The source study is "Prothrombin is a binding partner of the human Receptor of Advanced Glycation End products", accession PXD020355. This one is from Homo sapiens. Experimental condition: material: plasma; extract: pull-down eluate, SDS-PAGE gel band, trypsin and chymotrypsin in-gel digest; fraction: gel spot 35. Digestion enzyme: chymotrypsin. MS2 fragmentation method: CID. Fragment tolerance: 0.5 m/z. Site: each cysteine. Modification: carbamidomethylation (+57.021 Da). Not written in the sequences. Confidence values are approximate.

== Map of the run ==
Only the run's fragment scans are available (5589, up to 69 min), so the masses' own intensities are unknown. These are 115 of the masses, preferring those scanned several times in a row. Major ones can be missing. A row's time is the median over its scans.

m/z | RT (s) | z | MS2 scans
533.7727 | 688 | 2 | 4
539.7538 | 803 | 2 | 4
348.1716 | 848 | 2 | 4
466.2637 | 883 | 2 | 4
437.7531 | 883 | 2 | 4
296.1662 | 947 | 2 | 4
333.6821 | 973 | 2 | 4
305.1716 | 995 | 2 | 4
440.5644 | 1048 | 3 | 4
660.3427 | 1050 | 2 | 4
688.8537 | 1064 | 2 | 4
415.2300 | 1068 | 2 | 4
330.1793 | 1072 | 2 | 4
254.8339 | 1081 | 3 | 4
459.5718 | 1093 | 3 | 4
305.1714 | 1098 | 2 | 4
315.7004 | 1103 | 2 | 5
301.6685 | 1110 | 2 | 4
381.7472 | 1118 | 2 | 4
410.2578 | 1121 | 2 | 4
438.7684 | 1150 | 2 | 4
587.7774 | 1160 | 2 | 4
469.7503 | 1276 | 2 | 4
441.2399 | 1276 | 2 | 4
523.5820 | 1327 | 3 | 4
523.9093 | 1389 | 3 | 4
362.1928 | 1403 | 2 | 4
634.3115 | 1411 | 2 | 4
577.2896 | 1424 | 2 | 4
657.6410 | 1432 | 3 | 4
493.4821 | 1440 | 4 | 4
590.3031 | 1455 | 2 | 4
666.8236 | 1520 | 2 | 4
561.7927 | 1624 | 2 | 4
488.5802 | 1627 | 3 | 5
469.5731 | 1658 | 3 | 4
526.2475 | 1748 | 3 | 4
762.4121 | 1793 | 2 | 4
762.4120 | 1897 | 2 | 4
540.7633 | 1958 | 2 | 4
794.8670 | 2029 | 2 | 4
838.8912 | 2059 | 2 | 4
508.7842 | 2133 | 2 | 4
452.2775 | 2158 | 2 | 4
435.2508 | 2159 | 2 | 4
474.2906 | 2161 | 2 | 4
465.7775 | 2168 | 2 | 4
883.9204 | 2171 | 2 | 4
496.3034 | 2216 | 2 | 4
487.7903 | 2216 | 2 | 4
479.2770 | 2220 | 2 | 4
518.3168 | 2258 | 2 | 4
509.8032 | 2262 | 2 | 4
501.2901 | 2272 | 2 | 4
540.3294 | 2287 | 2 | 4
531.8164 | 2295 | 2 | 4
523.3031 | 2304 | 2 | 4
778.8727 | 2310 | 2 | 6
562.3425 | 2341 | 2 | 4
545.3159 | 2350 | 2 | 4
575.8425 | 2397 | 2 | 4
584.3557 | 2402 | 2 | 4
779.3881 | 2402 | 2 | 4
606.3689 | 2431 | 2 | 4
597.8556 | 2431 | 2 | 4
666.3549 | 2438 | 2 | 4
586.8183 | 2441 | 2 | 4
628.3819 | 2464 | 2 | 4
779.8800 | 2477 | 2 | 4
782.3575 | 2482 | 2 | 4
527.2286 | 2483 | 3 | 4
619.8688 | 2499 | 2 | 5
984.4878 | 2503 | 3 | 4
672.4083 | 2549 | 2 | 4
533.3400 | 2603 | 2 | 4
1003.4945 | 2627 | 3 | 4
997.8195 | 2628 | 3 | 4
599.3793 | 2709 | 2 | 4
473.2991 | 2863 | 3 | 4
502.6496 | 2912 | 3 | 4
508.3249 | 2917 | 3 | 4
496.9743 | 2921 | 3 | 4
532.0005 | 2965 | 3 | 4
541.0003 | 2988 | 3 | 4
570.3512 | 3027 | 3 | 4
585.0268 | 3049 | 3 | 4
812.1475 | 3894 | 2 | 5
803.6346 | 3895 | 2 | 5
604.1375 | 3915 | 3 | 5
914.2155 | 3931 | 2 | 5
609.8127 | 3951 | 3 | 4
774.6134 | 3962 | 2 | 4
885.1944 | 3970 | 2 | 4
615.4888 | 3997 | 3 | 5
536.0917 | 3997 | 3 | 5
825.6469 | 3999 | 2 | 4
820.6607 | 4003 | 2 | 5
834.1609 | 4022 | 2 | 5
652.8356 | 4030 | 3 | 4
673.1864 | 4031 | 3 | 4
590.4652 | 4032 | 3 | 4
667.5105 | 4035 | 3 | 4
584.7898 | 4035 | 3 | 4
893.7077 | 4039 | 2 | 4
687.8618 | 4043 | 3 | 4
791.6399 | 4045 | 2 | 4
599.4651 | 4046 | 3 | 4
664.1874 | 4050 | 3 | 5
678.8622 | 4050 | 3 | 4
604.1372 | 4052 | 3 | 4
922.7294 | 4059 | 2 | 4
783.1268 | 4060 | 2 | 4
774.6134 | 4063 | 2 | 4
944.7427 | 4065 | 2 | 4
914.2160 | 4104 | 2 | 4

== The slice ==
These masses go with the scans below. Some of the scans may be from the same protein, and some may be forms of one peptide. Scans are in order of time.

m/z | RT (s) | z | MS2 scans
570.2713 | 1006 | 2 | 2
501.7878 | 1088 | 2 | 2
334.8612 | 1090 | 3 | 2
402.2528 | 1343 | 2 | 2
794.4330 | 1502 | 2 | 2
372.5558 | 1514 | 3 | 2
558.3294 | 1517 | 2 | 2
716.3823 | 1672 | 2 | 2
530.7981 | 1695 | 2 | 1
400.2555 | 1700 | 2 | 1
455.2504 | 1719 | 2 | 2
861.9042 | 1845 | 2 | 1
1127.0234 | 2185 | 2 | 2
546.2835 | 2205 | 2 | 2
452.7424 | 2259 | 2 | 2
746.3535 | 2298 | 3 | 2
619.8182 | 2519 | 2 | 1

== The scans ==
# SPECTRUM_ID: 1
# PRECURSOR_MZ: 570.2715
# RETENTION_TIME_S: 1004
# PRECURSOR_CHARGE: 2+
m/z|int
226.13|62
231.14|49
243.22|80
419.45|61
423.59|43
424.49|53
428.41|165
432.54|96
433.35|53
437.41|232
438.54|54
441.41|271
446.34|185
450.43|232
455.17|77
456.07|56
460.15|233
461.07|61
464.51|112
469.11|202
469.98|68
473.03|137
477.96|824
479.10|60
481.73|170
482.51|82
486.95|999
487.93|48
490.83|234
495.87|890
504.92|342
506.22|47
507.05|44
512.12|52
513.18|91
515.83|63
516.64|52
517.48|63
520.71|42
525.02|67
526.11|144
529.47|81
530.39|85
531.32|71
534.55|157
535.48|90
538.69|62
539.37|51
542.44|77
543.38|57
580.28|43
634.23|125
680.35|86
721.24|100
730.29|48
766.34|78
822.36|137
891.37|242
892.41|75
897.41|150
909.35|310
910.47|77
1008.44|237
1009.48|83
Rank 1: NKGCSSSTSVL (99%)
Source protein: Thrombospondin-1 (THBS1, P07996)
Annotated peaks: 226.13 -> b2-NH3+; 231.14 -> y2+; 243.22 -> b2+; 460.15 -> b4+; 461.07 -> b4+ iso1; 495.87 -> b10-H2O++; 504.92 -> b10++; 506.22 -> y5+; 513.18 -> y10++; 634.23 -> b6+; 680.35 -> y7+; 721.24 -> b7+; 822.36 -> b8+; 891.37 -> b9-H2O+; 897.41 -> y9+; 909.35 -> b9+; 910.47 -> b9+ iso1; 1008.44 -> b10+; 1009.48 -> b10+ iso1

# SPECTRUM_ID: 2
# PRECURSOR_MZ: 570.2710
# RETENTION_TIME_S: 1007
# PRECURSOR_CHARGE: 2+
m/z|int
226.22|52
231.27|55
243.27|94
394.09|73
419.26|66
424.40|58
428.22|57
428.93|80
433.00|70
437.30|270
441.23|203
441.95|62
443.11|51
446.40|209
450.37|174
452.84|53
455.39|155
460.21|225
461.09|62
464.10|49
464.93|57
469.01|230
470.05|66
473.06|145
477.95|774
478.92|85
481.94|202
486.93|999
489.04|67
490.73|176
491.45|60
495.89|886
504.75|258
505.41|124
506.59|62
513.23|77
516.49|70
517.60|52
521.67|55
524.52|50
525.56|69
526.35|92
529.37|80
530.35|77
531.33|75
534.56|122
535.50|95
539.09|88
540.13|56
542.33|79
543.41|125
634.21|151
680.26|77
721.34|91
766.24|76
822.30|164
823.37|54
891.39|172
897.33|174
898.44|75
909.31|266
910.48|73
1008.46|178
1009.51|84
The same precursor as scan 1 and at about the same time. Shared peaks include that scan's b6+, b7+, b8+, b9+, y2+, y7+, y9+ and y10++.
Rank 1: NKGCSSSTSVL (99%)
Source protein: Thrombospondin-1 (THBS1, P07996)
Annotated peaks: 226.22 -> b2-NH3+; 231.27 -> y2+; 419.26 -> y4+; 455.39 -> b9++; 460.21 -> b4+; 461.09 -> b4+ iso1; 495.89 -> b10-H2O++; 513.23 -> y10++; 634.21 -> b6+; 680.26 -> y7+; 721.34 -> b7+; 822.30 -> b8+; 823.37 -> b8+ iso1; 891.39 -> b9-H2O+; 897.33 -> y9+; 898.44 -> y9+ iso1; 909.31 -> b9+; 910.48 -> b9+ iso1; 1008.46 -> b10+ or y10-NH3+

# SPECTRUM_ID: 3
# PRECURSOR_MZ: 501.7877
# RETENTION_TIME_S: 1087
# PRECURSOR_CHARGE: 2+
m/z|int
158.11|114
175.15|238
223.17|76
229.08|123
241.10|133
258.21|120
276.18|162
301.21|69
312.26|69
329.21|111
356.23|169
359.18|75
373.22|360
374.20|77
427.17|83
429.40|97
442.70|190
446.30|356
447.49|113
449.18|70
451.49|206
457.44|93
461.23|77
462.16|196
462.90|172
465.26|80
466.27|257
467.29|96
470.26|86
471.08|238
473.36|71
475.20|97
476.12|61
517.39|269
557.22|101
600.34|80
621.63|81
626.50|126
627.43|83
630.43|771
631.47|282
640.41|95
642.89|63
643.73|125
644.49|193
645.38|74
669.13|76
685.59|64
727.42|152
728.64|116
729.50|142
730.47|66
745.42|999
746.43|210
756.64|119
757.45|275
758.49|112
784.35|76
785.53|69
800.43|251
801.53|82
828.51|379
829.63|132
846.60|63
Rank 1: TRDLASIAR (99%)
Source protein: Thrombospondin-1 (THBS1, P07996)
Annotated peaks: 158.11 -> y1-NH3+; 175.15 -> y1+; 241.10 -> b2-NH3+; 258.21 -> b2+; 356.23 -> b3-NH3+; 359.18 -> y3+; 373.22 -> b3+; 374.20 -> b3+ iso1; 446.30 -> y4+; 447.49 -> y4+ iso1; 451.49 -> y8++; 517.39 -> y5+; 630.43 -> y6+; 631.47 -> y6+ iso1; 644.49 -> b6+; 645.38 -> b6+ iso1; 727.42 -> y7-H2O+; 729.50 -> a7+; 745.42 -> y7+; 746.43 -> y7+ iso1; 757.45 -> b7+; 758.49 -> b7+ iso1; 828.51 -> b8+; 829.63 -> b8+ iso1

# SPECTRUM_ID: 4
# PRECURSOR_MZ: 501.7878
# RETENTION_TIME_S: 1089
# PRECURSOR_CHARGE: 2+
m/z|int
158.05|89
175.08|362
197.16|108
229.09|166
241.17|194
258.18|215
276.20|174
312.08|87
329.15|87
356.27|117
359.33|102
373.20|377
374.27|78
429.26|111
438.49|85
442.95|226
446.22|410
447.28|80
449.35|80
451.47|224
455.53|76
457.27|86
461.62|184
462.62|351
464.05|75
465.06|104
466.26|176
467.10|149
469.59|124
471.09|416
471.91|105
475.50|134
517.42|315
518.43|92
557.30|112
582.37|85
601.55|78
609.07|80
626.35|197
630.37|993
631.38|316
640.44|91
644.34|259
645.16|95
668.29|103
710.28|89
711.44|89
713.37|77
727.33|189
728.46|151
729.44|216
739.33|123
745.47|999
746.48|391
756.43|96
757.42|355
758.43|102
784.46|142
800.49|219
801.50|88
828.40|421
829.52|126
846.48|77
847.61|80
The same precursor as scan 3 and at about the same time. Shared peaks include that scan's b8+, y1+, y3+, y4+, y5+, y6+, y7+ and y8++.
Rank 1: TRDLASIAR (99%)
Source protein: Thrombospondin-1 (THBS1, P07996)
Annotated peaks: 158.05 -> y1-NH3+; 175.08 -> y1+; 229.09 -> y2-NH3+; 241.17 -> b2-NH3+; 258.18 -> b2+; 359.33 -> y3+; 373.20 -> b3+; 374.27 -> b3+ iso1; 429.26 -> y4-NH3+; 446.22 -> y4+; 447.28 -> y4+ iso1; 451.47 -> y8++; 517.42 -> y5+; 518.43 -> y5+ iso1; 557.30 -> b5+; 626.35 -> b6-H2O+; 630.37 -> y6+; 631.38 -> y6+ iso1; 644.34 -> b6+; 645.16 -> b6+ iso1; 729.44 -> a7+; 739.33 -> b7-H2O+; 745.47 -> y7+; 746.48 -> y7+ iso1; 757.42 -> b7+; 758.43 -> b7+ iso1; 800.49 -> a8+; 828.40 -> b8+; 829.52 -> b8+ iso1

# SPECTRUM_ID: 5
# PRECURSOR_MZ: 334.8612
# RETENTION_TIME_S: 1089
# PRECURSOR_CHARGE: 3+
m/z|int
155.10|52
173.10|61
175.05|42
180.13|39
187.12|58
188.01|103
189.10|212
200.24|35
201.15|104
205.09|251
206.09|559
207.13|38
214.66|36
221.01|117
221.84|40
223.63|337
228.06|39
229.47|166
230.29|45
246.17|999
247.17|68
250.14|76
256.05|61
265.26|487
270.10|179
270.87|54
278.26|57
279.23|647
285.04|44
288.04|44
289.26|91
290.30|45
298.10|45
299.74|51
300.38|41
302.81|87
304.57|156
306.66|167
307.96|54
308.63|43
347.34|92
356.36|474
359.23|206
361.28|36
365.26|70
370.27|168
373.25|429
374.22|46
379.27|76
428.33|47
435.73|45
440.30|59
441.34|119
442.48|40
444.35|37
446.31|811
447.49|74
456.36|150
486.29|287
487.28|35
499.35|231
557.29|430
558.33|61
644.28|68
Same neutral mass as scan 4, at another charge and at about the same time. Recurring here: that scan's b5+, b6+, y1+, y3+ and y4+.
Rank 1: TRDLASIAR (99%)
Source protein: Thrombospondin-1 (THBS1, P07996)
Annotated peaks: 175.05 -> y1+; 223.63 -> y4++; 246.17 -> y2+; 279.23 -> b5++; 359.23 -> y3+; 370.27 -> b7-H2O++; 373.25 -> b3+ or y7++; 379.27 -> b7++; 446.31 -> y4+; 447.49 -> y4+ iso1; 486.29 -> b4+; 487.28 -> b4+ iso1; 499.35 -> y5-H2O+; 557.29 -> b5+; 558.33 -> b5+ iso1; 644.28 -> b6+

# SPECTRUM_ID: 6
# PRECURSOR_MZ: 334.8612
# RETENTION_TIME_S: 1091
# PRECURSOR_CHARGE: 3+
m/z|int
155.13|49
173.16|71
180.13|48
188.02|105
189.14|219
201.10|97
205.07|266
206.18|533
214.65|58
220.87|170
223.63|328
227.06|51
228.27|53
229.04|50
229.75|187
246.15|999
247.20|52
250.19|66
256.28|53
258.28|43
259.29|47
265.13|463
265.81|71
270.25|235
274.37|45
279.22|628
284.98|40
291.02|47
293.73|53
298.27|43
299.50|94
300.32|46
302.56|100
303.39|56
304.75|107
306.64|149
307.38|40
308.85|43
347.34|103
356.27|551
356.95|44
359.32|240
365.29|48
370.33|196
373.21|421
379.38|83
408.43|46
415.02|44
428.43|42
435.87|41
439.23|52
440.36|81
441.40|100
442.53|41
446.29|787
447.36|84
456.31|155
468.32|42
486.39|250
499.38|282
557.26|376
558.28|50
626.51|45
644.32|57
The same precursor as scan 5 and at about the same time. Recurring here: that scan's b5+, b5++, b6+, b7++, y2+, y3+, y4+ and y4++.
Rank 1: TRDLASIAR (99%)
Source protein: Thrombospondin-1 (THBS1, P07996)
Annotated peaks: 223.63 -> y4++; 246.15 -> y2+; 258.28 -> b2+; 259.29 -> y5++; 270.25 -> b5-H2O++; 279.22 -> b5++; 359.32 -> y3+; 370.33 -> b7-H2O++; 373.21 -> b3+ or y7++; 379.38 -> b7++; 446.29 -> y4+; 447.36 -> y4+ iso1; 468.32 -> b4-H2O+; 486.39 -> b4+; 557.26 -> b5+; 558.28 -> b5+ iso1; 644.32 -> b6+

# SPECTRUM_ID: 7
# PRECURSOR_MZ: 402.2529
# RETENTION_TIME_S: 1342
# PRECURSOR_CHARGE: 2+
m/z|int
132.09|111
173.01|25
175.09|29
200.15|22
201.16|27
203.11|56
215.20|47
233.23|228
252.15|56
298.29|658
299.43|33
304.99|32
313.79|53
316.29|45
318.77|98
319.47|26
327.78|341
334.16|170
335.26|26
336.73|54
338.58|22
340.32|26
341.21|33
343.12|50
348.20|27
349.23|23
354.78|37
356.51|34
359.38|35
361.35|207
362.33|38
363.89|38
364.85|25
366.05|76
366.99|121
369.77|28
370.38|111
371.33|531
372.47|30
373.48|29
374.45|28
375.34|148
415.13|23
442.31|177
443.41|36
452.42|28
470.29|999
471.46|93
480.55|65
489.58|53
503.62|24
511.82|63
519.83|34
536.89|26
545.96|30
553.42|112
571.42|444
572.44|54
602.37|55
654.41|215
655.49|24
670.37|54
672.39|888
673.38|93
Rank 1: RTIVTTL (99%)
Source protein: Thrombospondin-1 (THBS1, P07996)
Annotated peaks: 132.09 -> y1+; 233.23 -> y2+; 334.16 -> y3+; 371.33 -> b3+; 372.47 -> b3+ iso1; 442.31 -> a4+; 470.29 -> b4+; 471.46 -> b4+ iso1; 553.42 -> b5-H2O+; 571.42 -> b5+; 572.44 -> b5+ iso1; 654.41 -> b6-H2O+; 655.49 -> b6-H2O+ iso1; 672.39 -> b6+; 673.38 -> b6+ iso1

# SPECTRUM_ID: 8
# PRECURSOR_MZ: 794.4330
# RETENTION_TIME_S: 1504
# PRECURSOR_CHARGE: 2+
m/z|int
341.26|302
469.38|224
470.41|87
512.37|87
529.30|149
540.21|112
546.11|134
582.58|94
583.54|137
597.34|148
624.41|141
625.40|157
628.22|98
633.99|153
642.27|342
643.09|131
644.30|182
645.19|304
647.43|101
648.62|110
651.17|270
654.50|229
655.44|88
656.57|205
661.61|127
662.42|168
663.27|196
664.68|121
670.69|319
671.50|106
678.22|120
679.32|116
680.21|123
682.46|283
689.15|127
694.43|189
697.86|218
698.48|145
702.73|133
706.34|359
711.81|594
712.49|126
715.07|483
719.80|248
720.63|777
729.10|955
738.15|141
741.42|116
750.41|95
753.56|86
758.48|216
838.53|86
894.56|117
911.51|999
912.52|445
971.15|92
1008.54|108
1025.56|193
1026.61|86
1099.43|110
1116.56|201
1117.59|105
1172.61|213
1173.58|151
Rank 1: RIAKGGVNDNFQGVL (99%)
Source protein: Thrombospondin-1 (THBS1, P07996)
Annotated peaks: 341.26 -> b3+; 469.38 -> b4+; 470.41 -> b4+ iso1; 624.41 -> y12++; 654.50 -> a7+; 682.46 -> b7+; 729.10 -> b14++; 911.51 -> b9+; 912.52 -> b9+ iso1; 1008.54 -> b10-NH3+; 1025.56 -> b10+; 1026.61 -> b10+ iso1; 1172.61 -> b11+; 1173.58 -> b11+ iso1

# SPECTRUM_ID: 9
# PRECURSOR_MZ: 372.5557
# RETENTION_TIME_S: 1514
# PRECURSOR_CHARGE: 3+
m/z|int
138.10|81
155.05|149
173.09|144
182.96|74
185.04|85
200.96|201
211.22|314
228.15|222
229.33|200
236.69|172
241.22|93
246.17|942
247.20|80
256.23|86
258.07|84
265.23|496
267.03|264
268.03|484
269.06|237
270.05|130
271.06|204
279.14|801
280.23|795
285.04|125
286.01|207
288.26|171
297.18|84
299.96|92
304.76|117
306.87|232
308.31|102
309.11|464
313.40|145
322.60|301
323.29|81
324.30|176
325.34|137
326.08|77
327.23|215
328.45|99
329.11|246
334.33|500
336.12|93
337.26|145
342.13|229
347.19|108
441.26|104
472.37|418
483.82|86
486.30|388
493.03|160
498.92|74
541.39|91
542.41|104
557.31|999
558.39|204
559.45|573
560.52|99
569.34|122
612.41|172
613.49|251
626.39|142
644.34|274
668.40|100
Compared with scan 5, this peptide measures about 113.08 Da heavier. The peaks in common include scan 5's b4+, b5+, b5++ and b6+. Moved by the same mass: scan 5's y1+ to 288.26 (y2+ here), y3+ to 472.37 (y4+ here), y4+ to 559.45 (y5+ here).
Rank 1: TRDLASIARL (99%)
Source protein: Thrombospondin-1 (THBS1, P07996)
Annotated peaks: 279.14 -> b5++; 288.26 -> y2+; 322.60 -> b6++; 472.37 -> y4+; 486.30 -> b4+; 493.03 -> b9++; 498.92 -> y9-H2O++; 557.31 -> b5+; 558.39 -> b5+ iso1; 559.45 -> y5+; 560.52 -> y5+ iso1; 626.39 -> b6-H2O+; 644.34 -> b6+

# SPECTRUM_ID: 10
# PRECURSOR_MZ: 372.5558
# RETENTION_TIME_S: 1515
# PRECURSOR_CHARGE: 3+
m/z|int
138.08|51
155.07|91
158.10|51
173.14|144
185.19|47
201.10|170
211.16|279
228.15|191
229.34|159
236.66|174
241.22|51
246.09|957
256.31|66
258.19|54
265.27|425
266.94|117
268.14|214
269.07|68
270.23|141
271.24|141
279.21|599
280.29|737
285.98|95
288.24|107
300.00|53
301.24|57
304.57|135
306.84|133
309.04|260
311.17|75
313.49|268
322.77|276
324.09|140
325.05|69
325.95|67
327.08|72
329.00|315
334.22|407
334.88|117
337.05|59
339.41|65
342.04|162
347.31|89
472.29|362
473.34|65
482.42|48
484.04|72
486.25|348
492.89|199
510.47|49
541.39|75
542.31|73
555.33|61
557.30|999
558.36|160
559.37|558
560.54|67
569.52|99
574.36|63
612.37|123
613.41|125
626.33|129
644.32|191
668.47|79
The same precursor as scan 9 and at about the same time. Recurring here: that scan's b5+, b5++, b6+, b6++, b9++, y2+, y4+ and y5+.
Rank 1: TRDLASIARL (99%)
Source protein: Thrombospondin-1 (THBS1, P07996)
Annotated peaks: 236.66 -> y4++; 241.22 -> b2-NH3+; 258.19 -> b2+; 270.23 -> y2-H2O+ or b5-H2O++; 279.21 -> b5++; 280.29 -> y5++; 288.24 -> y2+; 322.77 -> b6++; 329.00 -> b9+++; 472.29 -> y4+; 473.34 -> y4+ iso1; 486.25 -> b4+; 492.89 -> b9++; 557.30 -> b5+; 558.36 -> b5+ iso1; 559.37 -> y5+; 560.54 -> y5+ iso1; 626.33 -> b6-H2O+; 644.32 -> b6+

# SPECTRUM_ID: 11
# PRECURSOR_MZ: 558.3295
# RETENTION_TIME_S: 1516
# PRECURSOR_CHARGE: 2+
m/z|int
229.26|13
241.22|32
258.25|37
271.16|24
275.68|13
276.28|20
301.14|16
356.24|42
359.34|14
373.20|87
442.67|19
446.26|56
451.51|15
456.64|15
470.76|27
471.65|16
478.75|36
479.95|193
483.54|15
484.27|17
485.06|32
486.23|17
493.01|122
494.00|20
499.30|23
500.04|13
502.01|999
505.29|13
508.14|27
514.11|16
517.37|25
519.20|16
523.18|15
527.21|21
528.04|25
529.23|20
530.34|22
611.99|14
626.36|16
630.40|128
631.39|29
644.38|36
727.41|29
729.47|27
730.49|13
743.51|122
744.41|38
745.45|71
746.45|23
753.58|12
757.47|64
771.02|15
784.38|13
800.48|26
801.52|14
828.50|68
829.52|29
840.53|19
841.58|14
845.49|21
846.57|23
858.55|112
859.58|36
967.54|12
The same neutral mass as scan 10, in a different charge state and at about the same time. Recurring here: that scan's b2+, b6+ and b9++.
Rank 1: TRDLASIARL (99%)
Source protein: Thrombospondin-1 (THBS1, P07996)
Annotated peaks: 241.22 -> b2-NH3+; 258.25 -> b2+; 356.24 -> b3-NH3+; 373.20 -> b3+; 493.01 -> b9++; 630.40 -> y6+; 631.39 -> y6+ iso1; 644.38 -> b6+; 729.47 -> a7+; 743.51 -> y7+; 744.41 -> y7+ iso1; 757.47 -> b7+; 800.48 -> a8+; 828.50 -> b8+; 829.52 -> b8+ iso1; 858.55 -> y8+; 859.58 -> y8+ iso1

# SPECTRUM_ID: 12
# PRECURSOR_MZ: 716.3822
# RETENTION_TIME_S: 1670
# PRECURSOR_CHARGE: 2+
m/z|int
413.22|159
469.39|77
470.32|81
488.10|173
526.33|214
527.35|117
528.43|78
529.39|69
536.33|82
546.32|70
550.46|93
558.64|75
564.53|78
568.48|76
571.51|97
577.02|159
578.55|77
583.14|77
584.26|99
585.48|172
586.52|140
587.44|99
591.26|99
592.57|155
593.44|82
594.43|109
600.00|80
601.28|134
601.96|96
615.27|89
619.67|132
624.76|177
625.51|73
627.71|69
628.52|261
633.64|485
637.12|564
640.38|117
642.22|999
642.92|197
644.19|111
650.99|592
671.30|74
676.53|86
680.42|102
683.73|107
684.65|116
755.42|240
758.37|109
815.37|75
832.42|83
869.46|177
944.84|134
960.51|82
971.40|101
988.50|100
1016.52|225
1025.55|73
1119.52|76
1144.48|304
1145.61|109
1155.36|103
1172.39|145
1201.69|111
Against scan 8, this peptide measures about 156.10 Da lighter. Moved by the same mass: that scan's b7+ to 526.33 (b6+ here), b9+ to 755.42 (b8+ here), b10+ to 869.46 (b9+ here), b11+ to 1016.52 (b10+ here).
Rank 1: IAKGGVNDNFQGVL (99%)
Source protein: Thrombospondin-1 (THBS1, P07996)
Annotated peaks: 526.33 -> b6+; 546.32 -> y5-NH3+; 640.38 -> b7+; 650.99 -> b13++ or y13-H2O++; 755.42 -> b8+; 869.46 -> b9+; 988.50 -> y9-NH3+ or a10+; 1016.52 -> b10+; 1119.52 -> y11+; 1144.48 -> b11+; 1145.61 -> b11+ iso1; 1201.69 -> b12+

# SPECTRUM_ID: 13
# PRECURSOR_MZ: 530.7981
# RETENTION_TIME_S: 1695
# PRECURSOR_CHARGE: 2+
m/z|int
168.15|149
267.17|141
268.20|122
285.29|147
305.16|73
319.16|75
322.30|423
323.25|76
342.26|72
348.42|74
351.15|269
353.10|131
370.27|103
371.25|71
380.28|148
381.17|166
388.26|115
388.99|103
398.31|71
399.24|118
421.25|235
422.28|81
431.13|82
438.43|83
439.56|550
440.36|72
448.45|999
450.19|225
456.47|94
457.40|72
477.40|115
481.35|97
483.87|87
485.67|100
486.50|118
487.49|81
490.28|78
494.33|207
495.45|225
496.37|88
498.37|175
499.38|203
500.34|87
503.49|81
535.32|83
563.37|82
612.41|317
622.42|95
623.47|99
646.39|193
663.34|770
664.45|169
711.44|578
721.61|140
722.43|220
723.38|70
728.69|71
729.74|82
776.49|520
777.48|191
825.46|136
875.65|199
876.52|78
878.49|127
Rank 1: QGVLQNVRF (99%)
Source protein: Thrombospondin-1 (THBS1, P07996)
Annotated peaks: 168.15 -> b2-H2O+; 267.17 -> b3-H2O+; 285.29 -> b3+; 305.16 -> y2-NH3+; 322.30 -> y2+; 380.28 -> b4-H2O+; 388.99 -> y6++; 398.31 -> b4+; 421.25 -> y3+; 422.28 -> y3+ iso1; 438.43 -> y7++; 448.45 -> b8++; 535.32 -> y4+; 622.42 -> b6-H2O+; 623.47 -> b6-NH3+; 646.39 -> y5-NH3+; 663.34 -> y5+; 664.45 -> y5+ iso1; 722.43 -> b7-NH3+; 723.38 -> b7-NH3+ iso1; 776.49 -> y6+; 777.48 -> y6+ iso1; 875.65 -> y7+; 876.52 -> y7+ iso1; 878.49 -> b8-NH3+

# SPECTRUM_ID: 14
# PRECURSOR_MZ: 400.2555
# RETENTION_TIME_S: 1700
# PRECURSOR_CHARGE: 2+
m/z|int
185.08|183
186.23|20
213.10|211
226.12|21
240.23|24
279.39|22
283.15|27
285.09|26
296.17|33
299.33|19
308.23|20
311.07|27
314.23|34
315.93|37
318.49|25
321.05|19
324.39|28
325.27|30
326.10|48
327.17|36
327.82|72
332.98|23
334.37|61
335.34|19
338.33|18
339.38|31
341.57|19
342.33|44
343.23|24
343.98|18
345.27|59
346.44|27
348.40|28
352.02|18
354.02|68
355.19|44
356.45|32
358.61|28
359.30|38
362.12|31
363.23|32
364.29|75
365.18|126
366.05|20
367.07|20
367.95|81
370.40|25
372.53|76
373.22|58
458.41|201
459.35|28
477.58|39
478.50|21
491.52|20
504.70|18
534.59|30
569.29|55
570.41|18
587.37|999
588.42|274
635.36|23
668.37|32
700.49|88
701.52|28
Rank 1: VLELRGL (99%)
Source protein: Thrombospondin-1 (THBS1, P07996)
Annotated peaks: 185.08 -> a2+; 213.10 -> b2+; 314.23 -> a3+; 342.33 -> b3+; 345.27 -> y3+; 458.41 -> y4+; 459.35 -> y4+ iso1; 587.37 -> y5+; 588.42 -> y5+ iso1; 668.37 -> b6+; 700.49 -> y6+; 701.52 -> y6+ iso1

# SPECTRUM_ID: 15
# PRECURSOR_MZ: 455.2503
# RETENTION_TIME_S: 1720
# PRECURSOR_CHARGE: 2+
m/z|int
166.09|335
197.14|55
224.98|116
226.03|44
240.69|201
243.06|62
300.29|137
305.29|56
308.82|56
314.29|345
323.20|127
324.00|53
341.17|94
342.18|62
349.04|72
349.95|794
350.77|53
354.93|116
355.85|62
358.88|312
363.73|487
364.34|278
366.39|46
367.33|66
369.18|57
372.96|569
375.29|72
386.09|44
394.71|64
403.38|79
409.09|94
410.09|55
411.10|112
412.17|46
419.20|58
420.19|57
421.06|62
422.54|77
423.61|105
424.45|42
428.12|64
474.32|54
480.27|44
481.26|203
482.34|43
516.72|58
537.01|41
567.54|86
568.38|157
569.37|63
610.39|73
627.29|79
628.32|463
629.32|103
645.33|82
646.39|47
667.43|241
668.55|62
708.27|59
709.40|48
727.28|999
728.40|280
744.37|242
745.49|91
Rank 1: QNVRFVF (99%)
Source protein: Thrombospondin-1 (THBS1, P07996)
Annotated peaks: 166.09 -> y1+; 224.98 -> b2-H2O+; 243.06 -> b2+; 314.29 -> a3+; 323.20 -> b5++; 372.96 -> b6++; 480.27 -> b4-H2O+; 481.26 -> b4-NH3+; 482.34 -> b4-NH3+ iso1; 568.38 -> y4+; 569.37 -> y4+ iso1; 627.29 -> b5-H2O+; 628.32 -> b5-NH3+; 629.32 -> b5-NH3+ iso1; 645.33 -> b5+; 667.43 -> y5+; 668.55 -> y5+ iso1; 744.37 -> b6+; 745.49 -> b6+ iso1

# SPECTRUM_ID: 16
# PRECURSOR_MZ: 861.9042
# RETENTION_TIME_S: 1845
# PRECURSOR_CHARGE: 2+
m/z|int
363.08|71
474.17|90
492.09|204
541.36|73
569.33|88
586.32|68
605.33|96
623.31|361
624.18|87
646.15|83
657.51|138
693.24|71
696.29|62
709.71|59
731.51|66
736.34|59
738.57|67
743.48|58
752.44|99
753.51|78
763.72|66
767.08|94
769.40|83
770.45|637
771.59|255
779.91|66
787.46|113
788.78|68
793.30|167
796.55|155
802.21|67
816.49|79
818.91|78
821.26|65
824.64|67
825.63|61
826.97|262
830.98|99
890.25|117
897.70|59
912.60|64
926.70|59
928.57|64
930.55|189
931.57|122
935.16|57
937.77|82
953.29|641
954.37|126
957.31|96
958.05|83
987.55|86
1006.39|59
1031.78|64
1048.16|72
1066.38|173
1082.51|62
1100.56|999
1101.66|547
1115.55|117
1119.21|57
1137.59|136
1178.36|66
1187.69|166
Rank 1: TKDLQAICGISCDEL (99%)
Source protein: Thrombospondin-1 (THBS1, P07996)
Annotated peaks: 569.33 -> b5-NH3+; 586.32 -> b5+; 605.33 -> y5-H2O+; 623.31 -> y5+; 624.18 -> y5+ iso1; 657.51 -> b6+; 736.34 -> y6+; 752.44 -> b7-H2O+; 770.45 -> b7+; 771.59 -> b7+ iso1; 793.30 -> y7+; 796.55 -> b14++; 912.60 -> b8-H2O+; 930.55 -> b8+; 931.57 -> b8+ iso1; 953.29 -> y8+; 954.37 -> y8+ iso1; 987.55 -> b9+; 1066.38 -> y9+; 1082.51 -> b10-H2O+; 1100.56 -> b10+; 1101.66 -> b10+ iso1; 1137.59 -> y10+; 1187.69 -> b11+

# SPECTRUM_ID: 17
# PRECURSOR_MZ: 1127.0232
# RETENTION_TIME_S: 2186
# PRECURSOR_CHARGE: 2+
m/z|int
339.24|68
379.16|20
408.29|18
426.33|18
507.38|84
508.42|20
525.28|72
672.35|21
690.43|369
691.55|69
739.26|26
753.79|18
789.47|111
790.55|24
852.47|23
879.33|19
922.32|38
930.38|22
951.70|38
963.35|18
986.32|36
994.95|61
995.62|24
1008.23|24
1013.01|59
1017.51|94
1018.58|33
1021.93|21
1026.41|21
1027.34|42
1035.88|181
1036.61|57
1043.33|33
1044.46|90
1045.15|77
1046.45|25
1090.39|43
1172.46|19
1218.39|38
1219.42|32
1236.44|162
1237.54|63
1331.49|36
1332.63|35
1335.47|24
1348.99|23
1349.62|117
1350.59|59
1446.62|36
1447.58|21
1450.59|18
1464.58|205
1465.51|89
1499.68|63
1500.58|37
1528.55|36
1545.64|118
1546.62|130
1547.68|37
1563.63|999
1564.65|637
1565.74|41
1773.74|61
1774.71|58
Rank 1: IDCEKM[Oxidation]ENAELDVPIQSVF (99%)
Source protein: Thrombospondin-1 (THBS1, P07996)
Annotated peaks: 672.35 -> y6-H2O+; 690.43 -> y6+; 691.55 -> y6+ iso1; 789.47 -> y7+; 790.55 -> y7+ iso1; 922.32 -> b7+; 994.95 -> b17++; 1013.01 -> y17++; 1017.51 -> y9+; 1018.58 -> y9+ iso1; 1044.46 -> b18++; 1090.39 -> b9-NH3+; 1218.39 -> b10-H2O+; 1236.44 -> b10+; 1237.54 -> b10+ iso1; 1331.49 -> b11-H2O+; 1349.62 -> b11+; 1350.59 -> b11+ iso1; 1446.62 -> b12-H2O+; 1464.58 -> b12+; 1465.51 -> b12+ iso1; 1545.64 -> b13-H2O+; 1546.62 -> b13-NH3+; 1547.68 -> b13-NH3+ iso1; 1563.63 -> b13+; 1564.65 -> b13+ iso1; 1773.74 -> b15+; 1774.71 -> b15+ iso1

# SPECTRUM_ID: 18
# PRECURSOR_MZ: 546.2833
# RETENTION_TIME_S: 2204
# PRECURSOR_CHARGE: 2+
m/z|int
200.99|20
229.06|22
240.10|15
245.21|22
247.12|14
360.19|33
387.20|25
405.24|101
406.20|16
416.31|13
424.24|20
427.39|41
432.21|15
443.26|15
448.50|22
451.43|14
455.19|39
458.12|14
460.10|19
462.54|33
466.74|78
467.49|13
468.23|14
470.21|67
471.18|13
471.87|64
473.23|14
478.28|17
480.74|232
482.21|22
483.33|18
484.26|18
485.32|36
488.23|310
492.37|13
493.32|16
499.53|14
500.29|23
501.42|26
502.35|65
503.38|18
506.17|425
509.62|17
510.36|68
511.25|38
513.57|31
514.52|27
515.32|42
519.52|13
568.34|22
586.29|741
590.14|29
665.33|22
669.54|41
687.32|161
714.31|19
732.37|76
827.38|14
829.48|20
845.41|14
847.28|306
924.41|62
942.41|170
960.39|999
Rank 1: VFGTTPEDIL (99%)
Source protein: Thrombospondin-1 (THBS1, P07996)
Annotated peaks: 229.06 -> b2-H2O+; 245.21 -> y2+; 360.19 -> y3+; 387.20 -> b4-H2O+; 405.24 -> b4+; 406.20 -> b4+ iso1; 488.23 -> b5-H2O+; 506.17 -> b5+; 568.34 -> y5-H2O+; 586.29 -> y5+; 687.32 -> y6+; 732.37 -> b7+; 829.48 -> b8-H2O+; 847.28 -> b8+; 942.41 -> b9-H2O+; 960.39 -> b9+

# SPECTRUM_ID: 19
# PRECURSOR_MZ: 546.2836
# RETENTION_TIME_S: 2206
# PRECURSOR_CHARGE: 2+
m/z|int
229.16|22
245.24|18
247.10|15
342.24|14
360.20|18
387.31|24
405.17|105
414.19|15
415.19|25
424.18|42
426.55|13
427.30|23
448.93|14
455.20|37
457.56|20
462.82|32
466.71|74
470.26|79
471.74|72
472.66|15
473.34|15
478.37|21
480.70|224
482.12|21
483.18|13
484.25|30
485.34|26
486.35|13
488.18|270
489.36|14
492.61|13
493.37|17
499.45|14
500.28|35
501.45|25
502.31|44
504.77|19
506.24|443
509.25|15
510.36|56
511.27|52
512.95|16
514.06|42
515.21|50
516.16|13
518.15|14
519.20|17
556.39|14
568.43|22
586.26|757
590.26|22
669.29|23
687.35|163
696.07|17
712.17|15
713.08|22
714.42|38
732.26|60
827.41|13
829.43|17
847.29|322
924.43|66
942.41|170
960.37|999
Same precursor as scan 18 and at about the same time. Shared peaks include that scan's b4+, b5+, b7+, b8+, b9+, y5+ and y6+.
Rank 1: VFGTTPEDIL (99%)
Source protein: Thrombospondin-1 (THBS1, P07996)
Annotated peaks: 229.16 -> b2-H2O+; 405.17 -> b4+; 488.18 -> b5-H2O+; 489.36 -> b5-H2O+ iso1; 506.24 -> b5+; 586.26 -> y5+; 669.29 -> y6-H2O+; 687.35 -> y6+; 714.42 -> b7-H2O+; 732.26 -> b7+; 847.29 -> b8+; 942.41 -> b9-H2O+; 960.37 -> b9+

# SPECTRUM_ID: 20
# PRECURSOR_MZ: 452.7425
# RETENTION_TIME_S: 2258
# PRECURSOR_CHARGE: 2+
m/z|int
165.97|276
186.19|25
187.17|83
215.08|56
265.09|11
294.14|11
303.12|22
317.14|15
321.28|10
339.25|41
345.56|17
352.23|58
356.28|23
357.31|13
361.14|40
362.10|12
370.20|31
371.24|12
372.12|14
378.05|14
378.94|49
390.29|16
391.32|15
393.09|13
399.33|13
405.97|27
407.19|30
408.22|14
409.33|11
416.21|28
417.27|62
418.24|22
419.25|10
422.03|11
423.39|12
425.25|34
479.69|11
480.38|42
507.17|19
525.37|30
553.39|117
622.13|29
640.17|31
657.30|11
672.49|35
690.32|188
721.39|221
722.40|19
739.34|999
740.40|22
Relative to scan 17, the neutral mass is about 1348.56 Da lighter. The peaks in common include that scan's y6+. Shifted by that mass: that scan's b13+ to 215.08 (b2+ here), b15+ to 425.25 (b4+ here).
Rank 1: DVPIQSVF (99%)
Source protein: Thrombospondin-1 (THBS1, P07996)
Annotated peaks: 165.97 -> y1+; 187.17 -> a2+; 215.08 -> b2+; 352.23 -> y3+; 407.19 -> b4-H2O+; 425.25 -> b4+; 480.38 -> y4+; 525.37 -> a5+; 553.39 -> b5+; 640.17 -> b6+; 672.49 -> y6-H2O+; 690.32 -> y6+; 721.39 -> b7-H2O+; 739.34 -> b7+; 740.40 -> b7+ iso1

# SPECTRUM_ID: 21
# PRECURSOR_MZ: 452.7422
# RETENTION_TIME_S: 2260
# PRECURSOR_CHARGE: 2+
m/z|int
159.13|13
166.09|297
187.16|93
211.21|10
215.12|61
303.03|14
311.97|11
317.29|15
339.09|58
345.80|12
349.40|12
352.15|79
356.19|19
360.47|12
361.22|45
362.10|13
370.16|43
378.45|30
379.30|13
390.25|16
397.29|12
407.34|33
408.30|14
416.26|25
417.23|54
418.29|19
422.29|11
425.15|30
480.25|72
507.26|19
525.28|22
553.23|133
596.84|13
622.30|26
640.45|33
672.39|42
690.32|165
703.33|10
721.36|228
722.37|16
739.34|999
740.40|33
The same precursor as scan 20 and at about the same time. The peaks in common include that scan's b2+, b4+, b5+, b7+, y1+, y3+, y4+ and y6+.
Rank 1: DVPIQSVF (99%)
Source protein: Thrombospondin-1 (THBS1, P07996)
Annotated peaks: 166.09 -> y1+; 187.16 -> a2+; 215.12 -> b2+; 352.15 -> y3+; 407.34 -> b4-H2O+; 425.15 -> b4+; 480.25 -> y4+; 525.28 -> a5+; 553.23 -> b5+; 622.30 -> b6-H2O+; 672.39 -> y6-H2O+; 690.32 -> y6+; 721.36 -> b7-H2O+; 739.34 -> b7+; 740.40 -> b7+ iso1

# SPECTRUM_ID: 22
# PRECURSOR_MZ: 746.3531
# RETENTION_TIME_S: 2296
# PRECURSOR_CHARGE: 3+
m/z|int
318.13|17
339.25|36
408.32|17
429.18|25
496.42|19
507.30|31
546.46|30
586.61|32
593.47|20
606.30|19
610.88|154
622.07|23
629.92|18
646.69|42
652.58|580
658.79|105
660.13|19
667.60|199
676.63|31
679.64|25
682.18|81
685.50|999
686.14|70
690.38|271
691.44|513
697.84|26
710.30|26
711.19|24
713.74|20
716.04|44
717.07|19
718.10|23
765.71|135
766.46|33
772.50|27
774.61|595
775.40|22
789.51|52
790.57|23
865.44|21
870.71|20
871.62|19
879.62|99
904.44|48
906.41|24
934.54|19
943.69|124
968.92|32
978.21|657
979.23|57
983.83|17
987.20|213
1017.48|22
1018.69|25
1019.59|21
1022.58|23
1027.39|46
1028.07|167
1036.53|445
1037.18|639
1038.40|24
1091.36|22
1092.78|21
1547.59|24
Relative to scan 17, this peptide measures about 15.99 Da lighter. Shared peaks include scan 17's y6+, y7+ and y9+. Shifted by that mass, divided by the ion's charge: scan 17's b7+ to 906.41, b13+ to 1547.59, b17++ to 987.20, b18++ to 1036.53.
Rank 1: IDCEKMENAELDVPIQSVF (99%)
Source protein: Thrombospondin-1 (THBS1, P07996)
Annotated peaks: 546.46 -> b9++; 593.47 -> y5+; 610.88 -> b10++; 667.60 -> b11++; 690.38 -> y6+; 765.71 -> b13-H2O++ or b13-NH3++; 772.50 -> y7-NH3+; 774.61 -> b13++; 789.51 -> y7+; 790.57 -> y7+ iso1; 879.62 -> b15++; 904.44 -> y8+; 906.41 -> b7+; 943.69 -> b16++; 978.21 -> b17-H2O++; 987.20 -> b17++; 1017.48 -> y9+; 1036.53 -> b18++; 1091.36 -> b9+; 1547.59 -> b13+

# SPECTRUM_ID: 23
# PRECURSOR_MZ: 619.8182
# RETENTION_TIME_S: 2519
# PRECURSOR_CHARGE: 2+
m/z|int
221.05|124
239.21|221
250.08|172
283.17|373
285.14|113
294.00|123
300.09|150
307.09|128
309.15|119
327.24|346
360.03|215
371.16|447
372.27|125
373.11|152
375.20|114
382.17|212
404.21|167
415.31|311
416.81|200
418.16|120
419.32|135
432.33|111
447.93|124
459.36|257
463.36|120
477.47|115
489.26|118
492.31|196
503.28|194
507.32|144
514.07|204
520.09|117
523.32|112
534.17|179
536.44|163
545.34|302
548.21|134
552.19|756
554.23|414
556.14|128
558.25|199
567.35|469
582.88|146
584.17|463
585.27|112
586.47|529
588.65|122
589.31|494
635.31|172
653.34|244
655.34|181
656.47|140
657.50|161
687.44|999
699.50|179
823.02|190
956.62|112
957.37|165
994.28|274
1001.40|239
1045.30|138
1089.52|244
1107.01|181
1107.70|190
Relative to scan 19, the neutral mass is about 147.07 Da heavier. Shared peaks include that scan's y5+ and y6+. Moved by the same mass: that scan's b4+ to 552.19 (b5+ here), b5+ to 653.34 (b6+ here), b8+ to 994.28 (b9+ here), b9+ to 1107.70 (b10+ here).
Rank 1: FVFGTTPEDIL (99%)
Source protein: Thrombospondin-1 (THBS1, P07996)
Annotated peaks: 360.03 -> y3+; 489.26 -> y4+; 534.17 -> b5-H2O+; 552.19 -> b5+; 586.47 -> y5+; 635.31 -> b6-H2O+; 653.34 -> b6+; 687.44 -> y6+; 994.28 -> b9+; 1089.52 -> b10-H2O+; 1107.70 -> b10+

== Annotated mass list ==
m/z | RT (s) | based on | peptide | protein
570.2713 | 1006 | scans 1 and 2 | NKGCSSSTSVL | THBS1
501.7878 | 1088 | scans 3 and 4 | TRDLASIAR | THBS1
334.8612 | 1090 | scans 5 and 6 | TRDLASIAR | THBS1
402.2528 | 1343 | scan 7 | RTIVTTL | THBS1
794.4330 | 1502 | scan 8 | RIAKGGVNDNFQGVL | THBS1
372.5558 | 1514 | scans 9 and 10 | TRDLASIARL | THBS1
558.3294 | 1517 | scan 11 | TRDLASIARL | THBS1
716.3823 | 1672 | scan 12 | IAKGGVNDNFQGVL | THBS1
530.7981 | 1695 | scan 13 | QGVLQNVRF | THBS1
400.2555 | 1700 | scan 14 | VLELRGL | THBS1
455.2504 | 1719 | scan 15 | QNVRFVF | THBS1
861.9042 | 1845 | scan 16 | TKDLQAICGISCDEL | THBS1
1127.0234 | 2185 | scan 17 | IDCEKM[Oxidation]ENAELDVPIQSVF | THBS1
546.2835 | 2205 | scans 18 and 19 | VFGTTPEDIL | THBS1
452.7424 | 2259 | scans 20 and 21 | DVPIQSVF | THBS1
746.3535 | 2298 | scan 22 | IDCEKMENAELDVPIQSVF | THBS1
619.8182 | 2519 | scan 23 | FVFGTTPEDIL | THBS1

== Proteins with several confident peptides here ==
- Scans 1, 2, 3, 4, 5, 6, 7, 8, 9, 10, 11, 12, 13, 14, 15, 16, 17, 18, 19, 20, 21, 22 and 23: 14 peptides of Thrombospondin-1 (THBS1, P07996). These scans cover residues 169-227, 229-239, 263-277 and 281-294 of its 1170 residues.